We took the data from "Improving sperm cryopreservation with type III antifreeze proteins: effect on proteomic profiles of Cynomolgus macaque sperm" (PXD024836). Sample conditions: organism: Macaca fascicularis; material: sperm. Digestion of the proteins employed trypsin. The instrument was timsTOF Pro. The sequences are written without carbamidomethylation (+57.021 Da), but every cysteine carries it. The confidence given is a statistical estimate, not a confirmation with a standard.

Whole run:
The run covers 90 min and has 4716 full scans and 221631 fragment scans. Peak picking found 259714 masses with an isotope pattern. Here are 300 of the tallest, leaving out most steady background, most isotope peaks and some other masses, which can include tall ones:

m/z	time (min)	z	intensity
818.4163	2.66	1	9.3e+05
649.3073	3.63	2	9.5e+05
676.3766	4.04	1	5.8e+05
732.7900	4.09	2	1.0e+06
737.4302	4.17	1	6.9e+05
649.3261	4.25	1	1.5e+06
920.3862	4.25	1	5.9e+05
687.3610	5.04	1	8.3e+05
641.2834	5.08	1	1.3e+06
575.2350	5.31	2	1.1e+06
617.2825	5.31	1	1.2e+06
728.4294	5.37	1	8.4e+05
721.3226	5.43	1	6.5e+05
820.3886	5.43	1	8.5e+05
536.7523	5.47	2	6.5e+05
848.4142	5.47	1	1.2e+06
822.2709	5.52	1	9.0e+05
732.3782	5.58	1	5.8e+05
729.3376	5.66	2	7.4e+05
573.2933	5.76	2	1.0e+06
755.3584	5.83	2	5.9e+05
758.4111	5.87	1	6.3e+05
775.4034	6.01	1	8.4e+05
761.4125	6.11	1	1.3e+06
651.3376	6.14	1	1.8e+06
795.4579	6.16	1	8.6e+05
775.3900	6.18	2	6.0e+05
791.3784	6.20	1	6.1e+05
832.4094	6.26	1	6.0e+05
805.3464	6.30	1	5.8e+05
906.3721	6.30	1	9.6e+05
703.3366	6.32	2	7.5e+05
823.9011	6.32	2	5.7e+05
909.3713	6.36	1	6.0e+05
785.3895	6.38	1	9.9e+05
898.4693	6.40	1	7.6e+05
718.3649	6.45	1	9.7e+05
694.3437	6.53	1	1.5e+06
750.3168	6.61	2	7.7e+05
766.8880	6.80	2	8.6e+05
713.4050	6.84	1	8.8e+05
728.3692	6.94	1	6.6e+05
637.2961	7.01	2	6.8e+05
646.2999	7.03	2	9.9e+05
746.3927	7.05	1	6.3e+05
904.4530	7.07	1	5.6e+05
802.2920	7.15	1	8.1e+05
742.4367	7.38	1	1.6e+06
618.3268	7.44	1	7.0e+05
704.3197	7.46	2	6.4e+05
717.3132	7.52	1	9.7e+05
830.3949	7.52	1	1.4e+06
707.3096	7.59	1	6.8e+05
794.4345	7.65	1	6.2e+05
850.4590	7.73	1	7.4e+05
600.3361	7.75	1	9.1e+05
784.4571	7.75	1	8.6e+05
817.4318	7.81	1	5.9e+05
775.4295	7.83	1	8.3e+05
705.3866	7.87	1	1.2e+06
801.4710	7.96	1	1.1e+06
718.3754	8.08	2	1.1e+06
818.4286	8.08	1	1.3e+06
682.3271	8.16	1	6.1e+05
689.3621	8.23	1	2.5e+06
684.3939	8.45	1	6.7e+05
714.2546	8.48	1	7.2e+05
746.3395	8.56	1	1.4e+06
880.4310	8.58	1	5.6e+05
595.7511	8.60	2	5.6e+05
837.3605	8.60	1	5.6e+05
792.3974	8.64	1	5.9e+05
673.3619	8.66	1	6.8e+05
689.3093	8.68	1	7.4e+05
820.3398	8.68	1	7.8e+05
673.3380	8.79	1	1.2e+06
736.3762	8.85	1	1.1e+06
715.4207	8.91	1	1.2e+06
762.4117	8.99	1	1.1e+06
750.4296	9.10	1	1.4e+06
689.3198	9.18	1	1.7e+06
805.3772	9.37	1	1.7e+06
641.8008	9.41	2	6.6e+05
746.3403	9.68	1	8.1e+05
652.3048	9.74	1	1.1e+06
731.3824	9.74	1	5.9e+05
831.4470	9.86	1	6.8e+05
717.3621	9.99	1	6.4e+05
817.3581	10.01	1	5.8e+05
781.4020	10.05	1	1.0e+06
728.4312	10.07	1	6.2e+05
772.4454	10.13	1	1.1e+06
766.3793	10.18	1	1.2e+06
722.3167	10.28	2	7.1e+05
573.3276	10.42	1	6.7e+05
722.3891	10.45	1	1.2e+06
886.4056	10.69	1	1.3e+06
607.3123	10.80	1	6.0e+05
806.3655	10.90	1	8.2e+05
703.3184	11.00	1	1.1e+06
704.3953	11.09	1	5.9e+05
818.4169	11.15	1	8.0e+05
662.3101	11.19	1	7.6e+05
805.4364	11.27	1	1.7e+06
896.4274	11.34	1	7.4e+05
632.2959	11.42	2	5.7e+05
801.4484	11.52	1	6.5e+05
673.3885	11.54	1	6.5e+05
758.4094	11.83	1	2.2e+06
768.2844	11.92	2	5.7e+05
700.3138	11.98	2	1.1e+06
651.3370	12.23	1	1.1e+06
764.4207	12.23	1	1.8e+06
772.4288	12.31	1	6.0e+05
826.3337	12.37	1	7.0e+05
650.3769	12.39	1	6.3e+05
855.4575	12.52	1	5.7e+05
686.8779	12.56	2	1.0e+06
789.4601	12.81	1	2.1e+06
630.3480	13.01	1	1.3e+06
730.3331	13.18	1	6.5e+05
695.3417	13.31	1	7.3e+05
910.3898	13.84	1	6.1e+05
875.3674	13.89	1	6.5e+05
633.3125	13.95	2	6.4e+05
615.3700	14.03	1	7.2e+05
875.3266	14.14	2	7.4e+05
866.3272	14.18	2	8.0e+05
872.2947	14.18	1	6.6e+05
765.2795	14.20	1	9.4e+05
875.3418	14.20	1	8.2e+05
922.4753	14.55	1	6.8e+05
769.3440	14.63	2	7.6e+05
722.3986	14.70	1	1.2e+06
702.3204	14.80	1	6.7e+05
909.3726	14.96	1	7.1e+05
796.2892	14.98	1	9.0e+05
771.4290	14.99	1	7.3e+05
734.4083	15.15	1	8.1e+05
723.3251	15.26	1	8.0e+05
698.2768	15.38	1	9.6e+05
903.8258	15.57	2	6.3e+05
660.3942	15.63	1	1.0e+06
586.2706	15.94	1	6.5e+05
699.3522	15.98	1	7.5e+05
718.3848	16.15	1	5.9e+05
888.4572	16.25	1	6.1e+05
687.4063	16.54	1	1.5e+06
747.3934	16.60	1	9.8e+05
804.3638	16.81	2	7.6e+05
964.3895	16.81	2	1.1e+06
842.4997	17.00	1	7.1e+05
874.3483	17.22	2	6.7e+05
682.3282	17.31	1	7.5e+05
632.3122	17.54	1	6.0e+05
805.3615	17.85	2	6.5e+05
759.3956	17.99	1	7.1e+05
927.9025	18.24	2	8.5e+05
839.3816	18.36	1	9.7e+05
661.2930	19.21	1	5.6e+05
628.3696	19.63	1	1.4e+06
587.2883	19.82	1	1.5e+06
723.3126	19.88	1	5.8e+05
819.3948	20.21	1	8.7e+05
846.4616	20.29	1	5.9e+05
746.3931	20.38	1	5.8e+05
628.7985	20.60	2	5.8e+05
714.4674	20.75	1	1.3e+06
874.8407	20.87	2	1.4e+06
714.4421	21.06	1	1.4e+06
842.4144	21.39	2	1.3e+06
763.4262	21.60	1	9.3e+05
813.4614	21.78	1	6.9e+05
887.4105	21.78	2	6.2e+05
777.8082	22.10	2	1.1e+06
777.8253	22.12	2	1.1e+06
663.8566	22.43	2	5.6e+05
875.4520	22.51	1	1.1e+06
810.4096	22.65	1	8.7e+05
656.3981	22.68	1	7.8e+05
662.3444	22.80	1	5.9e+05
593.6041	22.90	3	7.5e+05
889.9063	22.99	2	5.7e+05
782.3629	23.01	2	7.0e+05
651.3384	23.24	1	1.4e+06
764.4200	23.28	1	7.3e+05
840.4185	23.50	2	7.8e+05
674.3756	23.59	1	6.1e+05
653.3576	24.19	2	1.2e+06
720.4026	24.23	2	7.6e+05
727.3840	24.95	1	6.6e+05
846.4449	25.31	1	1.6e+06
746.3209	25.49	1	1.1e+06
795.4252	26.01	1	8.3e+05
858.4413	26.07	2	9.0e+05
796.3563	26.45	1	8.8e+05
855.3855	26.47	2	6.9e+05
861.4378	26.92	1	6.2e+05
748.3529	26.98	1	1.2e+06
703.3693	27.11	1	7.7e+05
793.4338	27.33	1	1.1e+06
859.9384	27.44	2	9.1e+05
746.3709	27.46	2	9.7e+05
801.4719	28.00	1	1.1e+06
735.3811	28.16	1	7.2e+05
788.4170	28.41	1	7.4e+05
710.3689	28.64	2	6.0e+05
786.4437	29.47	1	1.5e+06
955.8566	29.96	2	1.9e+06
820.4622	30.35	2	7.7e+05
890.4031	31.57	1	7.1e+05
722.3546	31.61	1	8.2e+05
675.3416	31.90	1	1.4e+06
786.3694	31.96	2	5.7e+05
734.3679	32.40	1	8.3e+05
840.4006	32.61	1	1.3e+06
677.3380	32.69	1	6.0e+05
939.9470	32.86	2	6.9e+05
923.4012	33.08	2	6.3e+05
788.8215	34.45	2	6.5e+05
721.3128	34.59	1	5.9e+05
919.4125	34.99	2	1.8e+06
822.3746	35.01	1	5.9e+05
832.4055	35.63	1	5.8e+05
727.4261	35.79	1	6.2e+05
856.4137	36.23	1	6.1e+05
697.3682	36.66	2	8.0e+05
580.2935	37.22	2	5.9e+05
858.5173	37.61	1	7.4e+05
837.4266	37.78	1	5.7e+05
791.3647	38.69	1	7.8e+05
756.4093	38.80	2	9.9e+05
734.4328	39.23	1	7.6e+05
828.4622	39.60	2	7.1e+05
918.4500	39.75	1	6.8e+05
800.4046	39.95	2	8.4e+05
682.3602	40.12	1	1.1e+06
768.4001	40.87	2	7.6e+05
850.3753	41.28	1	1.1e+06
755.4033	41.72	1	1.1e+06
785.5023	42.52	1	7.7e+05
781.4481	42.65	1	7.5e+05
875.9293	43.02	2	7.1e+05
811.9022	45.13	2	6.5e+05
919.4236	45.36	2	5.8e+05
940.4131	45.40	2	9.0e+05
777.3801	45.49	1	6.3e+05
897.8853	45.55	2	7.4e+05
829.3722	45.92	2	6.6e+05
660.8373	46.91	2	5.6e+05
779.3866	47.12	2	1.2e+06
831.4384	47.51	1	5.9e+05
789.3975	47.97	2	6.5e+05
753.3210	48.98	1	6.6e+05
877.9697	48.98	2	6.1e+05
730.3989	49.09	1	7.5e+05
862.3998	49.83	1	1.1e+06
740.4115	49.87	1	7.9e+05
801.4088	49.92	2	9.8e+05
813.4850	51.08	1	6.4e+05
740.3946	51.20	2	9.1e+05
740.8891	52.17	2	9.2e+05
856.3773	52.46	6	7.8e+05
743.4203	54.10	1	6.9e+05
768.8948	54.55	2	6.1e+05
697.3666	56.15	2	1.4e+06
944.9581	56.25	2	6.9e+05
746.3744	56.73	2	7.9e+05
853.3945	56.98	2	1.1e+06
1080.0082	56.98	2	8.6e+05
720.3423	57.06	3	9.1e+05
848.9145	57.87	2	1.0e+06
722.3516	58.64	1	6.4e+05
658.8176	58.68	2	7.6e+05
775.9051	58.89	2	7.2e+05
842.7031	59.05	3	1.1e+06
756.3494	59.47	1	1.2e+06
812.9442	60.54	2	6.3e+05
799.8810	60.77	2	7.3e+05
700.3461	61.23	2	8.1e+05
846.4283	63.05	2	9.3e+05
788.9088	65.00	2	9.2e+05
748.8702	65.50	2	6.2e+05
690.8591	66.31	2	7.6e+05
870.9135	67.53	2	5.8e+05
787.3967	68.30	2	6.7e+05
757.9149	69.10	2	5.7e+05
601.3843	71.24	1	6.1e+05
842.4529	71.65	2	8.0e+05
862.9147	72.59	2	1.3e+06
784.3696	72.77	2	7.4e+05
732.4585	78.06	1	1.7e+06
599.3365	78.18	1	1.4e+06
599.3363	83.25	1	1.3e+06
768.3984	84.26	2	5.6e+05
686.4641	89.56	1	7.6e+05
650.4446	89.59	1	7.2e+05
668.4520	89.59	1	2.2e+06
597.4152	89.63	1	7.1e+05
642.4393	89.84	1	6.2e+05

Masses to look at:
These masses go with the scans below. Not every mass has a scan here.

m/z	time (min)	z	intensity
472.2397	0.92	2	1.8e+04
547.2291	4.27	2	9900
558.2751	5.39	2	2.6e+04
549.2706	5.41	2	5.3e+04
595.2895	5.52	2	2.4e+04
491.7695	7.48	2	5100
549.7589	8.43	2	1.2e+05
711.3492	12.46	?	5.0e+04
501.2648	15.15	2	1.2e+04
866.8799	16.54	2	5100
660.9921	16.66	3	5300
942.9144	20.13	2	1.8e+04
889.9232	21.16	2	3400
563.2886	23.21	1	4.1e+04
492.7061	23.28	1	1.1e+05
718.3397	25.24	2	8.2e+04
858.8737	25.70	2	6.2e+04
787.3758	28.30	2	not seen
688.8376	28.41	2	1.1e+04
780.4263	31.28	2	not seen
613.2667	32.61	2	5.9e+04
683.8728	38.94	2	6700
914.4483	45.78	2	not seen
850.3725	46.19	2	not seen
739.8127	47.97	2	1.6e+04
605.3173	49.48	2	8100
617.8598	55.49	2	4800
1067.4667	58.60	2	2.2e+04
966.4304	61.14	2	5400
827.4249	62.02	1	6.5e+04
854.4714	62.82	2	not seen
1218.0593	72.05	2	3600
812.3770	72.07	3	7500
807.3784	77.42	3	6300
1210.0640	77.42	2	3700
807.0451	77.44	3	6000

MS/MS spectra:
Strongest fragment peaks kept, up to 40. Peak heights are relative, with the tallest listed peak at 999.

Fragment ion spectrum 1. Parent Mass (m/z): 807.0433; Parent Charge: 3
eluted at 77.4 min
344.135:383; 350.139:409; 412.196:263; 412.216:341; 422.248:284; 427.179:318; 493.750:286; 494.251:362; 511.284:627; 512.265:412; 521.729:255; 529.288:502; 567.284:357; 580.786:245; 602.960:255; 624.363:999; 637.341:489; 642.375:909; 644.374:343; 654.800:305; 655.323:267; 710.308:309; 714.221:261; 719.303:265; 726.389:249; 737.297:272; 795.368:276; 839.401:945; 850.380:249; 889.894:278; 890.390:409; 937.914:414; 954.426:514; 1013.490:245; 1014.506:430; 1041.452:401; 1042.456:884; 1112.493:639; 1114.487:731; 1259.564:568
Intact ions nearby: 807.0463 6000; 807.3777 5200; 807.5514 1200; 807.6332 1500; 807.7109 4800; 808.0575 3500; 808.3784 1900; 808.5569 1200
Likeliest peptide: QTVTVLPGGCFFASDDSFAMIR, 90%
Fragment ions:
m/z 637.341: y5
m/z 839.401: y7
m/z 954.426: y8
m/z 1041.452: y9
m/z 1112.493: y10
m/z 1259.564: y11
m/z 529.288: b5
m/z 642.375: b6
m/z 1013.490: b10
m/z 412.216: b4-H2O
m/z 511.284: b5-H2O
m/z 512.265: b5-NH3
m/z 624.363: b6-H2O

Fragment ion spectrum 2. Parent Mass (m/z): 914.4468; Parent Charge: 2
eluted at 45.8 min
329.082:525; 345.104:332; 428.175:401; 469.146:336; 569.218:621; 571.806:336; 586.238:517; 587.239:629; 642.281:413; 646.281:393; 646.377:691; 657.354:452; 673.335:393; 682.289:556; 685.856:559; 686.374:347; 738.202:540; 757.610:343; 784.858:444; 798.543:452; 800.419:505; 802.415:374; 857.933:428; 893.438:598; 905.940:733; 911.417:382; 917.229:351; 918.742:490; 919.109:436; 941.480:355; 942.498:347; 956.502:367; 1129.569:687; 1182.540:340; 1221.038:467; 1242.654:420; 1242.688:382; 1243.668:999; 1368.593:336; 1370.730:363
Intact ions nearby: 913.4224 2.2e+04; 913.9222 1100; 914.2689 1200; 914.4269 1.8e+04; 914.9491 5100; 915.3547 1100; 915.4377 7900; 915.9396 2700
Likeliest peptide: DNDIGAISTTGHGESILK, 90%
Fragment ions:
m/z 646.377: y6
m/z 1129.569: y11
m/z 1242.654: y12
m/z 657.354: y13²⁺
m/z 1370.730: y14
m/z 685.856: y14²⁺
m/z 345.104: b3
m/z 586.238: b6
m/z 1182.540: b12
m/z 1368.593: b14
m/z 784.858: b16²⁺
m/z 569.218: b6-NH3
m/z 682.289: b7-NH3
m/z 905.940: precursor-NH3²⁺

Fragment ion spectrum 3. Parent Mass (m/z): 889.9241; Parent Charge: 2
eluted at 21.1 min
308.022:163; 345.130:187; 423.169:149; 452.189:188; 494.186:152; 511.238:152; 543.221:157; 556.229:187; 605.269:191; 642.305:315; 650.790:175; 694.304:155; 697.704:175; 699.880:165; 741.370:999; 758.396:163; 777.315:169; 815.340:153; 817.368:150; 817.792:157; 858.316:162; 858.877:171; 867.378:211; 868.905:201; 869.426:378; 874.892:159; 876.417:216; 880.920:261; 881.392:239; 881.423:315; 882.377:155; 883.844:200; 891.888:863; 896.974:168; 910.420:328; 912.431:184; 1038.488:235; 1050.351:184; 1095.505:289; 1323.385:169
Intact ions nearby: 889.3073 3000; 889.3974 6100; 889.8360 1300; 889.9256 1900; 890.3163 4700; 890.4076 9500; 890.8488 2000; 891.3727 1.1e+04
Likeliest peptide: PTQDSLVQPESHAQNK, 45%
Fragment ions:
m/z 910.420: y8
m/z 1038.488: y9
m/z 642.305: b6
m/z 741.370: b7
m/z 869.426: b8
m/z 511.238: y9-NH3²⁺
m/z 880.920: precursor-H2O²⁺
m/z 881.423: precursor-NH3²⁺

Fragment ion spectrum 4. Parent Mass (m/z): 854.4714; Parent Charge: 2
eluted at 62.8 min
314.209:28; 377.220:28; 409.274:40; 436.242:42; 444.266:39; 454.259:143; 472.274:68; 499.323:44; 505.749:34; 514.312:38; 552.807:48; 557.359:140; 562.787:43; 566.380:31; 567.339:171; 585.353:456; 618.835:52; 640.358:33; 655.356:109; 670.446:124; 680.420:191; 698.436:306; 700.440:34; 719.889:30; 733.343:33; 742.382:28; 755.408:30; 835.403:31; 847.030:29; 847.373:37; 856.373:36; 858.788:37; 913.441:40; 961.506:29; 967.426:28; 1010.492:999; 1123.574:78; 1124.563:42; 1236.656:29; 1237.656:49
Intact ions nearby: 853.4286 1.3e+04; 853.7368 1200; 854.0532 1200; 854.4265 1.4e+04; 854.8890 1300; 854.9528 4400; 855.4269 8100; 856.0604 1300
Likeliest peptide: SLASLLLPEEPVHFR, 90%
Fragment ions:
m/z 655.356: y5
m/z 913.441: y7
m/z 1010.492: y8
m/z 505.749: y8²⁺
m/z 1123.574: y9
m/z 1236.656: y10
m/z 618.835: y10²⁺
m/z 472.274: b5
m/z 585.353: b6
m/z 698.436: b7
m/z 454.259: b5-H2O
m/z 567.339: b6-H2O
m/z 680.420: b7-H2O
m/z 557.359: a6
m/z 670.446: a7

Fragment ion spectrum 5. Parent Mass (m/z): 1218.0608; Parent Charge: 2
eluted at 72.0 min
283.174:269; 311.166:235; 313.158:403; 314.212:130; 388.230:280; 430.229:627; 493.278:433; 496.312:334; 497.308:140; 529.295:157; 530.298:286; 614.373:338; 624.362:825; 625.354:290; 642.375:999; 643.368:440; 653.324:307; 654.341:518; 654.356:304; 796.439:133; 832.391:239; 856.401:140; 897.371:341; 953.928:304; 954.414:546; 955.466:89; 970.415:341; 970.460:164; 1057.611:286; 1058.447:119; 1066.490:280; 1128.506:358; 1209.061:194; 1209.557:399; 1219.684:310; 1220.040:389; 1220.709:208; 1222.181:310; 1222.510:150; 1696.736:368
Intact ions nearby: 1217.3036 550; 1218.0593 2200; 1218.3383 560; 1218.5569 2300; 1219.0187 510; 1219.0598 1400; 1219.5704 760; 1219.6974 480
Relative to scan 1, the neutral mass is about 16.00 Da heavier. The peaks in common include scan 1's b5 and b6. Shifted by that mass: that scan's y8 to 970.415, y10 to 1128.506.
Likeliest peptide: QTVTVLPGGCFFASDDSFAM(ox)IR, 90%
Fragment ions:
m/z 970.415: y8
m/z 1128.506: y10
m/z 1696.736: y15
m/z 897.371: y16²⁺
m/z 953.928: y17²⁺
m/z 430.229: b4
m/z 529.295: b5
m/z 642.375: b6
m/z 311.166: b3-H2O
m/z 624.362: b6-H2O
m/z 625.354: b6-NH3
m/z 1209.061: precursor-H2O²⁺
m/z 1209.557: precursor-NH3²⁺

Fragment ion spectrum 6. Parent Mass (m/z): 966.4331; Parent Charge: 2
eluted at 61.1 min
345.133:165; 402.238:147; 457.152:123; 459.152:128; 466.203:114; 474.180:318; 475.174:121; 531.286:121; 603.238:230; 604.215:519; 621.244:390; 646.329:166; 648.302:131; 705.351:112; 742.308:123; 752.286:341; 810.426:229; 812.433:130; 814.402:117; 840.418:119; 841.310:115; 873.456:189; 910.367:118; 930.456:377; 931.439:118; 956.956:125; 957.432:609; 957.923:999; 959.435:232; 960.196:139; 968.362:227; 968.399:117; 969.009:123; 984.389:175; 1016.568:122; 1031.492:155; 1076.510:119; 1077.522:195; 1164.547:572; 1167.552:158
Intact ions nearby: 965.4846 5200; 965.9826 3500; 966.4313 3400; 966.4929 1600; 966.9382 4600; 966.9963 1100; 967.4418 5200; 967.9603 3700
Likeliest peptide: QSEEFFSFGDLQDVQR, 90%
Fragment ions:
m/z 402.238: y3
m/z 930.456: y8
m/z 1077.522: y9
m/z 1164.547: y10
m/z 345.133: b3
m/z 474.180: b4
m/z 621.244: b5
m/z 457.152: b4-NH3
m/z 603.238: b5-H2O
m/z 604.215: b5-NH3
m/z 984.389: b8-H2O
m/z 957.432: precursor-H2O²⁺
m/z 957.923: precursor-NH3²⁺

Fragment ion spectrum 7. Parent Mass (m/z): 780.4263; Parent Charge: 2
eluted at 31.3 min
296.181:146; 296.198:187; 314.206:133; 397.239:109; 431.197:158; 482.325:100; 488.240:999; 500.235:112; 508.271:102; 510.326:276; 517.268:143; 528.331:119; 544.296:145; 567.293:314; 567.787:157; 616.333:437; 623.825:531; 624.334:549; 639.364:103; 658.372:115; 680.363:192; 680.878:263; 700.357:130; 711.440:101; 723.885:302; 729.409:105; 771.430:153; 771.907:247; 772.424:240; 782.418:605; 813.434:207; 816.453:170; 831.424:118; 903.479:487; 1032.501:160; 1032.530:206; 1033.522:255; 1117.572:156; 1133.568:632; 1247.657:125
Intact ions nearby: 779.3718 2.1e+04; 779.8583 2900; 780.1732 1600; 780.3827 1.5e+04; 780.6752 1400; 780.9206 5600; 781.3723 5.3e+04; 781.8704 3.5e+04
Likeliest peptide: ISLLTESSLKPTDR, 99%
Fragment ions:
m/z 488.240: y4
m/z 616.333: y5
m/z 729.409: y6
m/z 816.453: y7
m/z 903.479: y8
m/z 1032.530: y9
m/z 1133.568: y10
m/z 567.293: y10²⁺
m/z 623.825: y11²⁺
m/z 680.363: y12²⁺
m/z 723.885: y13²⁺
m/z 314.206: b3
m/z 528.331: b5
m/z 831.424: b8
m/z 296.198: b3-H2O
m/z 510.326: b5-H2O
m/z 639.364: b6-H2O
m/z 813.434: b8-H2O
m/z 771.430: precursor-H2O²⁺
m/z 771.907: precursor-NH3²⁺

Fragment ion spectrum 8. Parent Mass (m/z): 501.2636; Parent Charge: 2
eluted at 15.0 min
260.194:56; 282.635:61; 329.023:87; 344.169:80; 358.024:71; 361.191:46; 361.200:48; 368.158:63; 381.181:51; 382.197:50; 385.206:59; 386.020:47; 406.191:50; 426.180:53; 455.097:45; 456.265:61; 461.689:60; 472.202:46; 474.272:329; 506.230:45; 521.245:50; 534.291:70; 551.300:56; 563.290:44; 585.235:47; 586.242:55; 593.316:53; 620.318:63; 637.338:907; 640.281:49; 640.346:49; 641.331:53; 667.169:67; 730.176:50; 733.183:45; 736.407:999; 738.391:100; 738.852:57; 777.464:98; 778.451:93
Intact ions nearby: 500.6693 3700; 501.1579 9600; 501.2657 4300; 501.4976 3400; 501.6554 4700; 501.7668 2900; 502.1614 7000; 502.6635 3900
Likeliest peptide: AGHVYLWR, 85%
Fragment ions:
m/z 361.200: y2
m/z 637.338: y4
m/z 736.407: y5
m/z 641.331: b6
m/z 344.169: y2-NH3
m/z 620.318: y4-NH3

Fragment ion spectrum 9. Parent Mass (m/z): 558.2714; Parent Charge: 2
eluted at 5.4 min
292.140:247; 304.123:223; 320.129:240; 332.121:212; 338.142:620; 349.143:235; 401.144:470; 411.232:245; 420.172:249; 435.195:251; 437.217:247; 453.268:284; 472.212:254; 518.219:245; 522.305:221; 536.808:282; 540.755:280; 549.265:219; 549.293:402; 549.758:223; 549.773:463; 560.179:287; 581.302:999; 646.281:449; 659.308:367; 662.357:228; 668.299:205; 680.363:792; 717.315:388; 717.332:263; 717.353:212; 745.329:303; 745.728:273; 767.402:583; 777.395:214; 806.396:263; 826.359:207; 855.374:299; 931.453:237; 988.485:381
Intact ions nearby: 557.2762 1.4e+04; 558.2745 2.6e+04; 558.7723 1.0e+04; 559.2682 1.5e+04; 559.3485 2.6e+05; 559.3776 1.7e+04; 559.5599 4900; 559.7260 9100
Likeliest peptide: QGYSVEAHPK, 90%
Fragment ions:
m/z 581.302: y5
m/z 680.363: y6
m/z 767.402: y7
m/z 662.357: y6-H2O
m/z 332.121: b3-NH3
m/z 518.219: b5-NH3
m/z 646.281: b6-H2O
m/z 717.315: b7-H2O
m/z 855.374: b8-NH3
m/z 549.265: precursor-H2O²⁺
m/z 549.758: precursor-NH3²⁺
m/z 437.217: internal VEAH

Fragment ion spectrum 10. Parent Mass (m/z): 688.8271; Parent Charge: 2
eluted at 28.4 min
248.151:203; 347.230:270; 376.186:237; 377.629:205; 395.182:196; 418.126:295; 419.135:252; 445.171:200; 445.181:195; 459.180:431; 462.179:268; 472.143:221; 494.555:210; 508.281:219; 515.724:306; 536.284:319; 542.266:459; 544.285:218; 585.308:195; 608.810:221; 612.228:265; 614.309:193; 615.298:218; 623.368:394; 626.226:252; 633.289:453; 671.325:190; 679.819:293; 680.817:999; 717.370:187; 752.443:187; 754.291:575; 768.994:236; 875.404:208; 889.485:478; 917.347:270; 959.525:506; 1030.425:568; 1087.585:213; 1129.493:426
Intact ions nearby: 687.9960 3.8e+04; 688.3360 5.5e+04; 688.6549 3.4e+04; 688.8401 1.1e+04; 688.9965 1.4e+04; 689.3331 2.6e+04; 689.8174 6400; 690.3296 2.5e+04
Likeliest peptide: CEQAHQYLVTK, 99%
Fragment ions:
m/z 347.230: y3
m/z 623.368: y5
m/z 959.525: y8
m/z 1087.585: y9
m/z 544.285: y9²⁺
m/z 608.810: y10²⁺
m/z 626.226: b5
m/z 754.291: b6
m/z 917.347: b7
m/z 459.180: b7²⁺
m/z 1030.425: b8
m/z 515.724: b8²⁺
m/z 1129.493: b9
m/z 472.143: b4-NH3
m/z 679.819: precursor-H2O²⁺
m/z 542.266: internal HQYL

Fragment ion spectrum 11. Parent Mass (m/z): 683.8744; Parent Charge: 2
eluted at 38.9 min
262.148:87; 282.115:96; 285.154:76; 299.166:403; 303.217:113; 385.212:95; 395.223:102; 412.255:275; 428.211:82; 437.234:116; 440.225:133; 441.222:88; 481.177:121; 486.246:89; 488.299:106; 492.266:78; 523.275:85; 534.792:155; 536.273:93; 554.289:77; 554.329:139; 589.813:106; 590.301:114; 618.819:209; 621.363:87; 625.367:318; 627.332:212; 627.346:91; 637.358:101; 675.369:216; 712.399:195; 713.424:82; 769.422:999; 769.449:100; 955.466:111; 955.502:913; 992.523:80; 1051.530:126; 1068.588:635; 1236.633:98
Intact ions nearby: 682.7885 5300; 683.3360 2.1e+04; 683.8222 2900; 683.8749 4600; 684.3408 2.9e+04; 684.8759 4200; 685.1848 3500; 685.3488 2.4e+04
Likeliest peptide: LGQLWGSHLLSR, 98%
Fragment ions:
m/z 262.148: y2
m/z 625.367: y5
m/z 712.399: y6
m/z 769.422: y7
m/z 385.212: y7²⁺
m/z 955.502: y8
m/z 1068.588: y9
m/z 534.792: y9²⁺
m/z 627.346: y11²⁺
m/z 299.166: b3
m/z 412.255: b4
m/z 440.225: b8²⁺
m/z 992.523: b9
m/z 589.813: y10-H2O²⁺
m/z 590.301: y10-NH3²⁺
m/z 1236.633: y11-NH3
m/z 618.819: y11-NH3²⁺
m/z 395.223: b4-NH3
m/z 637.358: b6-H2O
m/z 675.369: precursor-NH3²⁺
m/z 282.115: internal GSH

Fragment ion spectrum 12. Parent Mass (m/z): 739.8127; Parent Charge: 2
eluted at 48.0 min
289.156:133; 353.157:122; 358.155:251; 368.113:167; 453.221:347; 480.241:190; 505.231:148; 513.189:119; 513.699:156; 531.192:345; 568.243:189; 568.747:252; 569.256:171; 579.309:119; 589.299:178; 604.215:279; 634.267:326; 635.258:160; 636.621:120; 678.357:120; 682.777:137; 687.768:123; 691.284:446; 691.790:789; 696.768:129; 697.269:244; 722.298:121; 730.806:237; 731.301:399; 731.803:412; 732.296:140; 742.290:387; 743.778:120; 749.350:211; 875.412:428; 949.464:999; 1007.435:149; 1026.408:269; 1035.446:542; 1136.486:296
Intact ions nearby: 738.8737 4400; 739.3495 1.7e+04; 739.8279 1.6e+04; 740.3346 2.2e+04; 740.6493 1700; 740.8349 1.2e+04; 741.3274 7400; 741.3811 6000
Likeliest peptide: PNMTCHGIDFMR, 99%
Fragment ions:
m/z 453.221: y3
m/z 568.243: y4
m/z 875.412: y7
m/z 1035.446: y8
m/z 1136.486: y9
m/z 568.747: y9²⁺
m/z 634.267: y10²⁺
m/z 691.284: y11²⁺
m/z 604.215: b5
m/z 1026.408: b9
m/z 513.699: b9²⁺
m/z 682.777: y11-NH3²⁺
m/z 730.806: precursor-H2O²⁺
m/z 731.301: precursor-NH3²⁺
m/z 731.803: precursor-NH3²⁺ iso1

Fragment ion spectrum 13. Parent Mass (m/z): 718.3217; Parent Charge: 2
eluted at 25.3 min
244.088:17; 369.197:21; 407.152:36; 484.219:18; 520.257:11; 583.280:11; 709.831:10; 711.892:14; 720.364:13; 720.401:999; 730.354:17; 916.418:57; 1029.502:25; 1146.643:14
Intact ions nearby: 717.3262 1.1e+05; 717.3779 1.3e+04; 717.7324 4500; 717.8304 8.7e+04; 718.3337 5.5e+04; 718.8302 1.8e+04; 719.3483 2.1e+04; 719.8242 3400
Likeliest peptide: NEYIGEFVN(deam)GHR, 99%
Fragment ions:
m/z 369.197: y3
m/z 484.219: y4
m/z 583.280: y5
m/z 730.354: y6
m/z 916.418: y8
m/z 1029.502: y9
m/z 244.088: b2
m/z 407.152: b3

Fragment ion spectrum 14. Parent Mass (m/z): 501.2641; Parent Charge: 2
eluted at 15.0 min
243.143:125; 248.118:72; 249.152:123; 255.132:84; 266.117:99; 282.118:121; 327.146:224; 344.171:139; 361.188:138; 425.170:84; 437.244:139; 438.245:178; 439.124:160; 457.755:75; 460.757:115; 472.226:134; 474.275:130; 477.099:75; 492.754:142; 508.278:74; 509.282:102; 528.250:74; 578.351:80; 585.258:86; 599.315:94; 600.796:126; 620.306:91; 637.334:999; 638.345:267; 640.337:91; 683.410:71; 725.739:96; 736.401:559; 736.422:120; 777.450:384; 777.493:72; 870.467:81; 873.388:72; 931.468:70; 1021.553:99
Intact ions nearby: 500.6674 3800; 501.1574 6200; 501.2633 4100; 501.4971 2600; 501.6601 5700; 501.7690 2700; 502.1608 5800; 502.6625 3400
Likeliest peptide: AGHVYLWR, 99%
Fragment ions:
m/z 361.188: y2
m/z 474.275: y3
m/z 637.334: y4
m/z 736.422: y5
m/z 437.244: y6²⁺
m/z 266.117: b3
m/z 528.250: b5
m/z 344.171: y2-NH3
m/z 620.306: y4-NH3
m/z 248.118: b3-H2O
m/z 492.754: precursor-NH3²⁺

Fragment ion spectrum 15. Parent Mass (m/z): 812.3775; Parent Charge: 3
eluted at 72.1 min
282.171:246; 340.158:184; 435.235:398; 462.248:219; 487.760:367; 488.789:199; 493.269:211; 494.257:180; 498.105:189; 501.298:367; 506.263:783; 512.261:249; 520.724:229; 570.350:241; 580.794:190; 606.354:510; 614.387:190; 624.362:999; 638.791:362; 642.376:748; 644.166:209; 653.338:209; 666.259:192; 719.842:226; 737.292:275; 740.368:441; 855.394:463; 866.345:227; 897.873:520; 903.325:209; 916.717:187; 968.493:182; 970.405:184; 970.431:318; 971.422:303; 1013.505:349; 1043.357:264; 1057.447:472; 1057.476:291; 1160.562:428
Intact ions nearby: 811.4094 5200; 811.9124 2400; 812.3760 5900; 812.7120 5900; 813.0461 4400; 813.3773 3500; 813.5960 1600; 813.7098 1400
Relative to scan 1, the neutral mass is about 16.00 Da heavier. The peaks in common include that scan's b6 and b10. Moved by the same mass: scan 1's y5 to 653.338, y7 to 855.394, y8 to 970.431, y9 to 1057.447.
Likeliest peptide: QTVTVLPGGCFFASDDSFAM(ox)IR, 90%
Fragment ions:
m/z 435.235: y3
m/z 653.338: y5
m/z 740.368: y6
m/z 855.394: y7
m/z 970.431: y8
m/z 1057.447: y9
m/z 642.376: b6
m/z 1013.505: b10
m/z 1160.562: b11
m/z 520.724: y9-NH3²⁺
m/z 512.261: b5-NH3
m/z 624.362: b6-H2O

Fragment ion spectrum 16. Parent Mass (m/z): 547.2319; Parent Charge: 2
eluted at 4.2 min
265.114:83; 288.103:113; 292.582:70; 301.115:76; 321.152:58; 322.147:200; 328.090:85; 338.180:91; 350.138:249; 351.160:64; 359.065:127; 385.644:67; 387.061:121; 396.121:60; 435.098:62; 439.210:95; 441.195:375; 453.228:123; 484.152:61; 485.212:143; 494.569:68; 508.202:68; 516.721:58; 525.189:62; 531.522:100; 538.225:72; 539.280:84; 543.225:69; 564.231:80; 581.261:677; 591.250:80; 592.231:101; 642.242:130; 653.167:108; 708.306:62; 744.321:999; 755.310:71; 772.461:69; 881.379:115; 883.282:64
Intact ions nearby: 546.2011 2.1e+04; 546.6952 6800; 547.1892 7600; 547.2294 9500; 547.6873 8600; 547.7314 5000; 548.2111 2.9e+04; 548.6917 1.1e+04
Likeliest peptide: (pyro)-ETHYENYR, 60%
Fragment ions:
m/z 338.180: y2
m/z 581.261: y4
m/z 744.321: y5
m/z 881.379: y6
m/z 441.195: y6²⁺
m/z 350.138: b3
m/z 642.242: b5
m/z 321.152: y2-NH3
m/z 564.231: y4-NH3
m/z 322.147: a3
m/z 538.225: precursor-H2O²⁺

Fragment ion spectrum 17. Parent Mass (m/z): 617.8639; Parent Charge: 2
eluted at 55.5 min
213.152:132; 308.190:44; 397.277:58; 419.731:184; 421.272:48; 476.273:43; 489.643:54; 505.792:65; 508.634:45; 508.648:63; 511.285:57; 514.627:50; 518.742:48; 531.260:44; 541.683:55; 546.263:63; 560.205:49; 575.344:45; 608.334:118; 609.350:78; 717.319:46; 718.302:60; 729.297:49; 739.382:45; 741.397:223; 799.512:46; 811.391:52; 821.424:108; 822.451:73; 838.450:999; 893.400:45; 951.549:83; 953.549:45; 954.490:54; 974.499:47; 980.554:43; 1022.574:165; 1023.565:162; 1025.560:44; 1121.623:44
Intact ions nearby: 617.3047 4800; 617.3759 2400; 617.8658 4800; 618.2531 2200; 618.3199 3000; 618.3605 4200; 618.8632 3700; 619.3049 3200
Likeliest peptide: VIALPPLCVPR, 99%
Fragment ions:
m/z 531.260: y4
m/z 741.397: y6
m/z 838.450: y7
m/z 419.731: y7²⁺
m/z 951.549: y8
m/z 476.273: y8²⁺
m/z 1022.574: y9
m/z 397.277: b4
m/z 821.424: y7-NH3
m/z 609.350: precursor-NH3²⁺

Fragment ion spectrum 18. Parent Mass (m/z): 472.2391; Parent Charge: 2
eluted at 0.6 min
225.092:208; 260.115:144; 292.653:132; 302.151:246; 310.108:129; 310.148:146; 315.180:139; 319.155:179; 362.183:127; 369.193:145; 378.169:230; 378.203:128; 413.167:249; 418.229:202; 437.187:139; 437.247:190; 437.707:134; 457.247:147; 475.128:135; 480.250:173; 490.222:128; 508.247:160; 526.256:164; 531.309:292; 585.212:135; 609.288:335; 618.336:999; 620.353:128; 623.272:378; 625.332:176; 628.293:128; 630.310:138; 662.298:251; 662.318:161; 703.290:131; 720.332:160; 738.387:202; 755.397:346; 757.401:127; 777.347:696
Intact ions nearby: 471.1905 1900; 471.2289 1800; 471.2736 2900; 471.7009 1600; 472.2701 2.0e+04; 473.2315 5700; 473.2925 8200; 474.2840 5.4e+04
Likeliest peptide: STHSLVGDK, 99%
Fragment ions:
m/z 319.155: y3
m/z 418.229: y4
m/z 531.309: y5
m/z 618.336: y6
m/z 755.397: y7
m/z 378.203: y7²⁺
m/z 413.167: b4
m/z 526.256: b5
m/z 625.332: b6
m/z 738.387: y7-NH3
m/z 369.193: y7-H2O²⁺
m/z 508.247: b5-H2O
m/z 437.247: internal HSLV

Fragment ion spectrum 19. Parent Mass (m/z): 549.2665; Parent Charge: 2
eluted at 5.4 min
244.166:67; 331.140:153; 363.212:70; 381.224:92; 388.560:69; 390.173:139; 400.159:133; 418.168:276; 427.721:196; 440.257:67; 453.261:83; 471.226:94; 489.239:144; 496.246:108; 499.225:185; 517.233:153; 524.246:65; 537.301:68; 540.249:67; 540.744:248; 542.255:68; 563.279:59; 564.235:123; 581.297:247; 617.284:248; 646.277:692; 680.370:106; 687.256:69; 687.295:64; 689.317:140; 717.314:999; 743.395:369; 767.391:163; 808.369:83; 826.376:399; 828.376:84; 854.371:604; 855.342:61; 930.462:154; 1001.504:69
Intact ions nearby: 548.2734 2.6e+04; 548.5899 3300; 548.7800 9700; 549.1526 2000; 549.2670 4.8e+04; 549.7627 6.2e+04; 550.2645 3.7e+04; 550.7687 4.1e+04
Likeliest peptide: not identified

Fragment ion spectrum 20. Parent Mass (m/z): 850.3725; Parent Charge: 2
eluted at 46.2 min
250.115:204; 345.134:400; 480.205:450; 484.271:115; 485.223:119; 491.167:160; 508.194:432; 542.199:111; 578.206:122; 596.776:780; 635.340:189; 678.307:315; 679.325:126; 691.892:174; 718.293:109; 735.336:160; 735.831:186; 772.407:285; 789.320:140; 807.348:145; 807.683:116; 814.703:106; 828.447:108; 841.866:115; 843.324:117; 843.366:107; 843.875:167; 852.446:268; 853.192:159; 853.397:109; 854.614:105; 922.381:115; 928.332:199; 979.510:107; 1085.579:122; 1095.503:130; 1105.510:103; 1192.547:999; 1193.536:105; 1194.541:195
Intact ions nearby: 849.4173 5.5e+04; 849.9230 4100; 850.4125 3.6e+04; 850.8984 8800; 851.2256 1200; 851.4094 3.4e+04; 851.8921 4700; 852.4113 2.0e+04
Likeliest peptide: TENYPCYHSYLPR, 99%
Fragment ions:
m/z 635.340: y5
m/z 772.407: y6
m/z 1095.503: y8
m/z 1192.547: y9
m/z 596.776: y9²⁺
m/z 678.307: y10²⁺
m/z 735.336: y11²⁺
m/z 345.134: b3
m/z 508.194: b4
m/z 928.332: b7
m/z 491.167: b4-NH3
m/z 480.205: a4
m/z 841.866: precursor-NH3²⁺
m/z 735.831: y11²⁺ iso1

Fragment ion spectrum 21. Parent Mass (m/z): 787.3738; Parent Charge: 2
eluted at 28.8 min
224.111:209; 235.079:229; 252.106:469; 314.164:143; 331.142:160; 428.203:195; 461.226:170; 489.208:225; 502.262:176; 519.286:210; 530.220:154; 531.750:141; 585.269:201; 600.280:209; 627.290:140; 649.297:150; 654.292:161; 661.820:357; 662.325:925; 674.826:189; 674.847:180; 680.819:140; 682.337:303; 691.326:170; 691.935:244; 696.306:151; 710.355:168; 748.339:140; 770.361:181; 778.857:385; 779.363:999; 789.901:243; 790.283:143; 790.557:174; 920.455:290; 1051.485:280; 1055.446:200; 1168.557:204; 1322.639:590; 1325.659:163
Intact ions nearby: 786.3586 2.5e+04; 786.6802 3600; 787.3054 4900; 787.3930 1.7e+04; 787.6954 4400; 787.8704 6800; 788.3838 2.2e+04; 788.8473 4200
Likeliest peptide: NHPGTFWTNPQFK, 90%
Fragment ions:
m/z 519.286: y4
m/z 920.455: y7
m/z 1168.557: y9
m/z 1322.639: y11
m/z 661.820: y11²⁺
m/z 252.106: b2
m/z 654.292: b6
m/z 1055.446: b9
m/z 502.262: y4-NH3
m/z 235.079: b2-NH3
m/z 224.111: a2
m/z 778.857: precursor-NH3²⁺

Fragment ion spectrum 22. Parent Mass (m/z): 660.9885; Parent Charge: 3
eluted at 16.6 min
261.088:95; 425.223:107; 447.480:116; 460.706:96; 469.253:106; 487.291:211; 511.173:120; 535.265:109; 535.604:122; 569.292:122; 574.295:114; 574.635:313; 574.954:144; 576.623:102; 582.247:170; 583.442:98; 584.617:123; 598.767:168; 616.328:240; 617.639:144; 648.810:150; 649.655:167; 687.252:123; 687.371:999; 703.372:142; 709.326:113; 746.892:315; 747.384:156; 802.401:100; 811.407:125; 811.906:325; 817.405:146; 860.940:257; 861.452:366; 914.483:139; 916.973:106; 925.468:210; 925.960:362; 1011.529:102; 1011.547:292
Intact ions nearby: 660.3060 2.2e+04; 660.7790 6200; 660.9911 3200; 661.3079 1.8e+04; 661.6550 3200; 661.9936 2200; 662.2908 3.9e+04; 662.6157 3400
Likeliest peptide: MEVESHEKPQVAEALQR, 99%
Fragment ions:
m/z 487.291: y4
m/z 616.328: y5
m/z 687.371: y6
m/z 914.483: y8
m/z 1011.547: y9
m/z 703.372: y12²⁺
m/z 746.892: y13²⁺
m/z 811.407: y14²⁺
m/z 860.940: y15²⁺
m/z 574.295: y15³⁺
m/z 925.468: y16²⁺
m/z 261.088: b2
m/z 802.401: y14-H2O²⁺

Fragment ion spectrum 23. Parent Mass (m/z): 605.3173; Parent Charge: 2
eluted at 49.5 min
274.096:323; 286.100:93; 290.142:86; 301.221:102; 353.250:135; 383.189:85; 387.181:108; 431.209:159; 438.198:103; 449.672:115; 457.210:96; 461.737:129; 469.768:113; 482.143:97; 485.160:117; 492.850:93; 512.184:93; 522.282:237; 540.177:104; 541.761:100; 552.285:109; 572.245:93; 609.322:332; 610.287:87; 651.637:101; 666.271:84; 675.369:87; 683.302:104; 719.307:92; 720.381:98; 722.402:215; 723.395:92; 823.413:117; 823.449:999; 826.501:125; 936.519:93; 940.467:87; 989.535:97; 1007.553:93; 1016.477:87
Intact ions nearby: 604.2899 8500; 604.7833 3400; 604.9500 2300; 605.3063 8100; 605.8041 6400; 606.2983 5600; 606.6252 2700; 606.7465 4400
Likeliest peptide: SDALTLSEFVK, 90%
Fragment ions:
m/z 609.322: y5
m/z 722.402: y6
m/z 823.449: y7
m/z 387.181: b4

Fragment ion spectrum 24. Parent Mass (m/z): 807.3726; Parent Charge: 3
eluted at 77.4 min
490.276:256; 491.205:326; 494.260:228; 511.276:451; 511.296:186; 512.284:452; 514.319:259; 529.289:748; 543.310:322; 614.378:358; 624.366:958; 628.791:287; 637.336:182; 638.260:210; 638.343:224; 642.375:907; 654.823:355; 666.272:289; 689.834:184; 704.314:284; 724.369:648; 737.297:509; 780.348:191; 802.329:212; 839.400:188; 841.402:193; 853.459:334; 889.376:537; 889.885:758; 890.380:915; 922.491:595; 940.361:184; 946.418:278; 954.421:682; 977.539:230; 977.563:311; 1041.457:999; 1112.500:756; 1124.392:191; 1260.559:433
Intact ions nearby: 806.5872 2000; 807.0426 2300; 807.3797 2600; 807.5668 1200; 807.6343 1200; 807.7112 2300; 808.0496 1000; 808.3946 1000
Likeliest peptide: no reliable match

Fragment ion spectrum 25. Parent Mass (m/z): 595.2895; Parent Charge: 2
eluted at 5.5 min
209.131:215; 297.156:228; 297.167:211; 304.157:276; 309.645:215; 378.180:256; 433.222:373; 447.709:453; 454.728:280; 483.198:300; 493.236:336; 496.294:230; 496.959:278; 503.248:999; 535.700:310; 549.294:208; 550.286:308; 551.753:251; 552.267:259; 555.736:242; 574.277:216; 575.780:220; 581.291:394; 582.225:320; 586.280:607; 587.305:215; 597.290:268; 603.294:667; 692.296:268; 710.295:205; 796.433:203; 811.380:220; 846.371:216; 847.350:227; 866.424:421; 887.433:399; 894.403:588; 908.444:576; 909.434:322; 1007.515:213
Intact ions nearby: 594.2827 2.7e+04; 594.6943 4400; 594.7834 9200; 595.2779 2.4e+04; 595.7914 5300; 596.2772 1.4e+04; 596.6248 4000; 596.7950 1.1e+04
Likeliest peptide: no confident match

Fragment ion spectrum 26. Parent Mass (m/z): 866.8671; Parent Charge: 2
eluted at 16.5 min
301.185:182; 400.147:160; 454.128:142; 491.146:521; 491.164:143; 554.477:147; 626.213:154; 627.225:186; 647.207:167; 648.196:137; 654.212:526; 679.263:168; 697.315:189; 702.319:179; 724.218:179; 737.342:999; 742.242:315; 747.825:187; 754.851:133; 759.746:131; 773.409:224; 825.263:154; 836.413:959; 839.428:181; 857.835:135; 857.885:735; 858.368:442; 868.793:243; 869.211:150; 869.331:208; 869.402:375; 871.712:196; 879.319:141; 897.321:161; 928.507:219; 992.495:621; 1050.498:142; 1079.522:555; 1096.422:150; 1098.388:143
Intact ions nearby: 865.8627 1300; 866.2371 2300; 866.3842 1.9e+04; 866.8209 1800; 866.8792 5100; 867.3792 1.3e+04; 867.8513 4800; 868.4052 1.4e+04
Likeliest peptide: SQDCYSGVVSTTM(ox)GPK, 90%
Fragment ions:
m/z 301.185: y3
m/z 737.342: y7
m/z 836.413: y8
m/z 992.495: y10
m/z 1079.522: y11
m/z 491.146: b4
m/z 654.212: b5
m/z 897.321: b8
m/z 928.507: y10-CH4SO
m/z 724.218: b6-NH3
m/z 879.319: b8-H2O
m/z 626.213: a5
m/z 857.885: precursor-H2O²⁺
m/z 858.368: precursor-NH3²⁺

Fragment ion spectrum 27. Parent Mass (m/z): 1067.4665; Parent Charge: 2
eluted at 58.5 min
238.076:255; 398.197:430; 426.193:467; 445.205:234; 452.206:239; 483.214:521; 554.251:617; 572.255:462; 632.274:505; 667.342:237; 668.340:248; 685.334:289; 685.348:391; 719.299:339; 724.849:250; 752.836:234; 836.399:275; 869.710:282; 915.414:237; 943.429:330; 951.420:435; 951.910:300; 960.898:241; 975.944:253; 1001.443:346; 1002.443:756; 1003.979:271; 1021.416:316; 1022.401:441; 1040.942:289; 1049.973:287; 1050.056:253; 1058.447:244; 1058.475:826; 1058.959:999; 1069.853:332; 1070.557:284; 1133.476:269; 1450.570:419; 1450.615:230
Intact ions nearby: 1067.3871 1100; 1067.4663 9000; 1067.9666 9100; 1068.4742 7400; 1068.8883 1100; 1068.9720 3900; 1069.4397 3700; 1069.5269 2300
Likeliest peptide: EGSGIGAIDSNLDWSHNFTN, 60%
Fragment ions:
m/z 632.274: y5
m/z 719.299: y6
m/z 685.348: b8
m/z 1001.443: b11
m/z 426.193: b5-H2O
m/z 483.214: b6-H2O
m/z 554.251: b7-H2O
m/z 667.342: b8-H2O
m/z 1058.475: precursor-H2O²⁺
m/z 1058.959: precursor-NH3²⁺

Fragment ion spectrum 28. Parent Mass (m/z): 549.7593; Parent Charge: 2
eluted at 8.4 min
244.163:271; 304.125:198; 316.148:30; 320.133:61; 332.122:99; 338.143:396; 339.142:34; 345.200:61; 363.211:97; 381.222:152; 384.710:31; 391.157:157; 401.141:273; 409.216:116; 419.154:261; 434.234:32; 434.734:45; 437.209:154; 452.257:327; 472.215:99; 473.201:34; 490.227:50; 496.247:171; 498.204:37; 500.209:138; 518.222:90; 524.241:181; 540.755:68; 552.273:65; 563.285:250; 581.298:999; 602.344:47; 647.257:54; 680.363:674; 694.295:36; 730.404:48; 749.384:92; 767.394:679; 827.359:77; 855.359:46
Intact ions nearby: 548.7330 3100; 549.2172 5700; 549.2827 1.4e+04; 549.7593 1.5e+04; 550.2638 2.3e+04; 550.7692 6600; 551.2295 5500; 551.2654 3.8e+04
Compared with scan 9, this peptide measures about 17.02 Da lighter. Shared peaks include that scan's y5, y6 and y7.
Likeliest peptide: (pyro)-QGYSVEAHPK, 99%
Fragment ions:
m/z 244.163: y2
m/z 381.222: y3
m/z 452.257: y4
m/z 581.298: y5
m/z 680.363: y6
m/z 767.394: y7
m/z 332.122: b3
m/z 419.154: b4
m/z 518.222: b5
m/z 647.257: b6
m/z 855.359: b8
m/z 363.211: y3-H2O
m/z 563.285: y5-H2O
m/z 749.384: y7-H2O
m/z 401.141: b4-H2O
m/z 500.209: b5-H2O
m/z 304.125: a3
m/z 391.157: a4
m/z 490.227: a5
m/z 827.359: a8
m/z 540.755: precursor-H2O²⁺
m/z 316.148: internal SVE
m/z 320.133: internal EAH-H2O
m/z 338.143: internal EAH
m/z 437.209: internal VEAH

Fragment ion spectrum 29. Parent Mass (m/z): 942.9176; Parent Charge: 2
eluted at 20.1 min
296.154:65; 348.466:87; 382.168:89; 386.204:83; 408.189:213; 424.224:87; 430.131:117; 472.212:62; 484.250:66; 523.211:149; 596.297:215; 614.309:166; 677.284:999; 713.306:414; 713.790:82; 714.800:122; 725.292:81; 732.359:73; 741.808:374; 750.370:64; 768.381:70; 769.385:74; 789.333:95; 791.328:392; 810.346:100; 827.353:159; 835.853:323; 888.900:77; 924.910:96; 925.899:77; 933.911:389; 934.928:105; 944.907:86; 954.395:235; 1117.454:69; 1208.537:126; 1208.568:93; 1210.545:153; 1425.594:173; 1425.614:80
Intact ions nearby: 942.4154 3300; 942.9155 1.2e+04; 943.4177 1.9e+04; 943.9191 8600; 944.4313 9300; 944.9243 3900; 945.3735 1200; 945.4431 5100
Likeliest peptide: LTSTGPGPGYYNPGDCTK, 99%
Fragment ions:
m/z 408.189: y3
m/z 523.211: y4
m/z 677.284: y6
m/z 791.328: y7
m/z 954.395: y8
m/z 1117.454: y9
m/z 1425.614: y13
m/z 713.306: y13²⁺
m/z 741.808: y14²⁺
m/z 835.853: y16²⁺
m/z 614.309: b7
m/z 768.381: b9
m/z 1208.568: b12
m/z 827.353: y16-NH3²⁺
m/z 596.297: b7-H2O
m/z 750.370: b9-H2O
m/z 933.911: precursor-H2O²⁺
m/z 472.212: internal PGPGY

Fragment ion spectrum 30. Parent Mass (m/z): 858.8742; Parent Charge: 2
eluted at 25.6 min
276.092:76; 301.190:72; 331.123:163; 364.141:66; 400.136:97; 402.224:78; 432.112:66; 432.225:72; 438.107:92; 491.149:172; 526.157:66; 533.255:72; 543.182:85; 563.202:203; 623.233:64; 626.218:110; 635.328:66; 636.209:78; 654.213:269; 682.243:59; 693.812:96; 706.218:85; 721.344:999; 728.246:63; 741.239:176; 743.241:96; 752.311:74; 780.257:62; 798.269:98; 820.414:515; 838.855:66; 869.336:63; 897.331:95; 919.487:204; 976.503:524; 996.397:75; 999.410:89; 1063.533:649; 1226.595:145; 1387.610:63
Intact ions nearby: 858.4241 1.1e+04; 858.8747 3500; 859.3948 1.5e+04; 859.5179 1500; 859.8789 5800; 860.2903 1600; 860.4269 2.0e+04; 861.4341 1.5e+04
Relative to scan 26, this peptide measures about 15.99 Da lighter. Shared peaks include scan 26's b4, b5, b8 and y3. Moved by the same mass: that scan's y7 to 721.344, y8 to 820.414, y10 to 976.503, y11 to 1063.533.
Likeliest peptide: SQDCYSGVVSTTMGPK, 99%
Fragment ions:
m/z 301.190: y3
m/z 432.225: y4
m/z 721.344: y7
m/z 820.414: y8
m/z 919.487: y9
m/z 976.503: y10
m/z 1063.533: y11
m/z 1226.595: y12
m/z 693.812: y13²⁺
m/z 331.123: b3
m/z 491.149: b4
m/z 654.213: b5
m/z 741.239: b6
m/z 798.269: b7
m/z 897.331: b8
m/z 996.397: b9
m/z 636.209: b5-H2O
m/z 780.257: b7-H2O
m/z 626.218: a5
m/z 869.336: a8
m/z 526.157: internal DCYS

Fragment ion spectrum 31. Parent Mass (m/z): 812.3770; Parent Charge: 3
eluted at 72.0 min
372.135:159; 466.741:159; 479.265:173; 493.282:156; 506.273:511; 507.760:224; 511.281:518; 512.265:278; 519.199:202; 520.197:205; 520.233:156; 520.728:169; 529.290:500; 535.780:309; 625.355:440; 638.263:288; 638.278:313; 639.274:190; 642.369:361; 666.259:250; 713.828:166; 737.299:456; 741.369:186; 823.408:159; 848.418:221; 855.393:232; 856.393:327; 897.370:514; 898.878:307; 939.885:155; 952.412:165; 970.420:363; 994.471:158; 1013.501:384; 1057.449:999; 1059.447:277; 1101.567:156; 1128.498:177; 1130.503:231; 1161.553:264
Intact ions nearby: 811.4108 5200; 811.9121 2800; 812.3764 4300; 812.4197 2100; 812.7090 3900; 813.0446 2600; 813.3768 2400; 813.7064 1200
Same precursor as scan 15 and at about the same time. Recurring here: scan 15's b6, b10, y7, y8 and y9.
Likeliest peptide: QTVTVLPGGCFFASDDSFAM(ox)IR, 90%
Fragment ions:
m/z 506.273: y4
m/z 855.393: y7
m/z 970.420: y8
m/z 1057.449: y9
m/z 1128.498: y10
m/z 638.278: y11²⁺
m/z 897.370: y16²⁺
m/z 529.290: b5
m/z 642.369: b6
m/z 1013.501: b10
m/z 952.412: y8-H2O
m/z 520.233: y9-H2O²⁺
m/z 511.281: b5-H2O
m/z 512.265: b5-NH3
m/z 625.355: b6-NH3
m/z 519.199: internal PGGCF
m/z 666.259: internal PGGCFF

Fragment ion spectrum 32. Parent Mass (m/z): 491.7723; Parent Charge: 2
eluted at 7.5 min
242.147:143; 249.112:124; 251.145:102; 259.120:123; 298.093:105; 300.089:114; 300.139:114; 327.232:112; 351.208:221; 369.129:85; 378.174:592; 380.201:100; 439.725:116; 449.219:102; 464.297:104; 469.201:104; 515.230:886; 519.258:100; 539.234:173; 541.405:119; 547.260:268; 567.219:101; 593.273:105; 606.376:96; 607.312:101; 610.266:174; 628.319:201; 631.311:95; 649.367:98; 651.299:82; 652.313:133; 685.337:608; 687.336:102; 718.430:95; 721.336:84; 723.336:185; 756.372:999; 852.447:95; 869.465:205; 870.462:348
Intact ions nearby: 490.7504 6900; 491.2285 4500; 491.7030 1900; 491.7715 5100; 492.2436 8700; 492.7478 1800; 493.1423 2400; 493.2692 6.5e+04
Likeliest peptide: LLAGIHCAK, 99%
Fragment ions:
m/z 378.174: y3
m/z 515.230: y4
m/z 628.319: y5
m/z 685.337: y6
m/z 756.372: y7
m/z 869.465: y8
m/z 852.447: y8-NH3
m/z 242.147: internal LAG
m/z 251.145: internal IH
m/z 298.093: internal HC
m/z 369.129: internal HCA

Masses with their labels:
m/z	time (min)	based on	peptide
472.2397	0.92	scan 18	STHSLVGDK
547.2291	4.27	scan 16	(pyro)-ETHYENYR (uncertain)
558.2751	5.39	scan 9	QGYSVEAHPK
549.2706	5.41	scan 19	unassigned
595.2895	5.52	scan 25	unassigned
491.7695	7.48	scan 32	LLAGIHCAK
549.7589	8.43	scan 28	(pyro)-QGYSVEAHPK
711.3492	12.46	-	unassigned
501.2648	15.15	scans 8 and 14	AGHVYLWR
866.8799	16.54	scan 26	SQDCYSGVVSTTM(ox)GPK
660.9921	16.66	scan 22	MEVESHEKPQVAEALQR
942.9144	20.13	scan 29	LTSTGPGPGYYNPGDCTK
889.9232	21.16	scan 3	PTQDSLVQPESHAQNK (only a guess)
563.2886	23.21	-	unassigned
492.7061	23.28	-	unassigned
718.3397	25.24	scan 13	NEYIGEFVN(deam)GHR
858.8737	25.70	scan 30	SQDCYSGVVSTTMGPK
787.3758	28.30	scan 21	NHPGTFWTNPQFK
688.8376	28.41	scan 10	CEQAHQYLVTK
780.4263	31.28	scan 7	ISLLTESSLKPTDR
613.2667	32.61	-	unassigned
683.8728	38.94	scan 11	LGQLWGSHLLSR
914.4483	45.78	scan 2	DNDIGAISTTGHGESILK
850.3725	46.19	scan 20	TENYPCYHSYLPR
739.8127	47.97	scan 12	PNMTCHGIDFMR
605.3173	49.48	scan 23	SDALTLSEFVK
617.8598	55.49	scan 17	VIALPPLCVPR
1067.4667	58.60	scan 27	EGSGIGAIDSNLDWSHNFTN (uncertain)
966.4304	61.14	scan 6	QSEEFFSFGDLQDVQR
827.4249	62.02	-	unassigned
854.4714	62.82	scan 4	SLASLLLPEEPVHFR
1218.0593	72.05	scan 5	QTVTVLPGGCFFASDDSFAM(ox)IR
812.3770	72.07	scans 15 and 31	QTVTVLPGGCFFASDDSFAM(ox)IR
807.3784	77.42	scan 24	unassigned
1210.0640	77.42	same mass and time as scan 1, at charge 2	QTVTVLPGGCFFASDDSFAMIR
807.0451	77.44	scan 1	QTVTVLPGGCFFASDDSFAMIR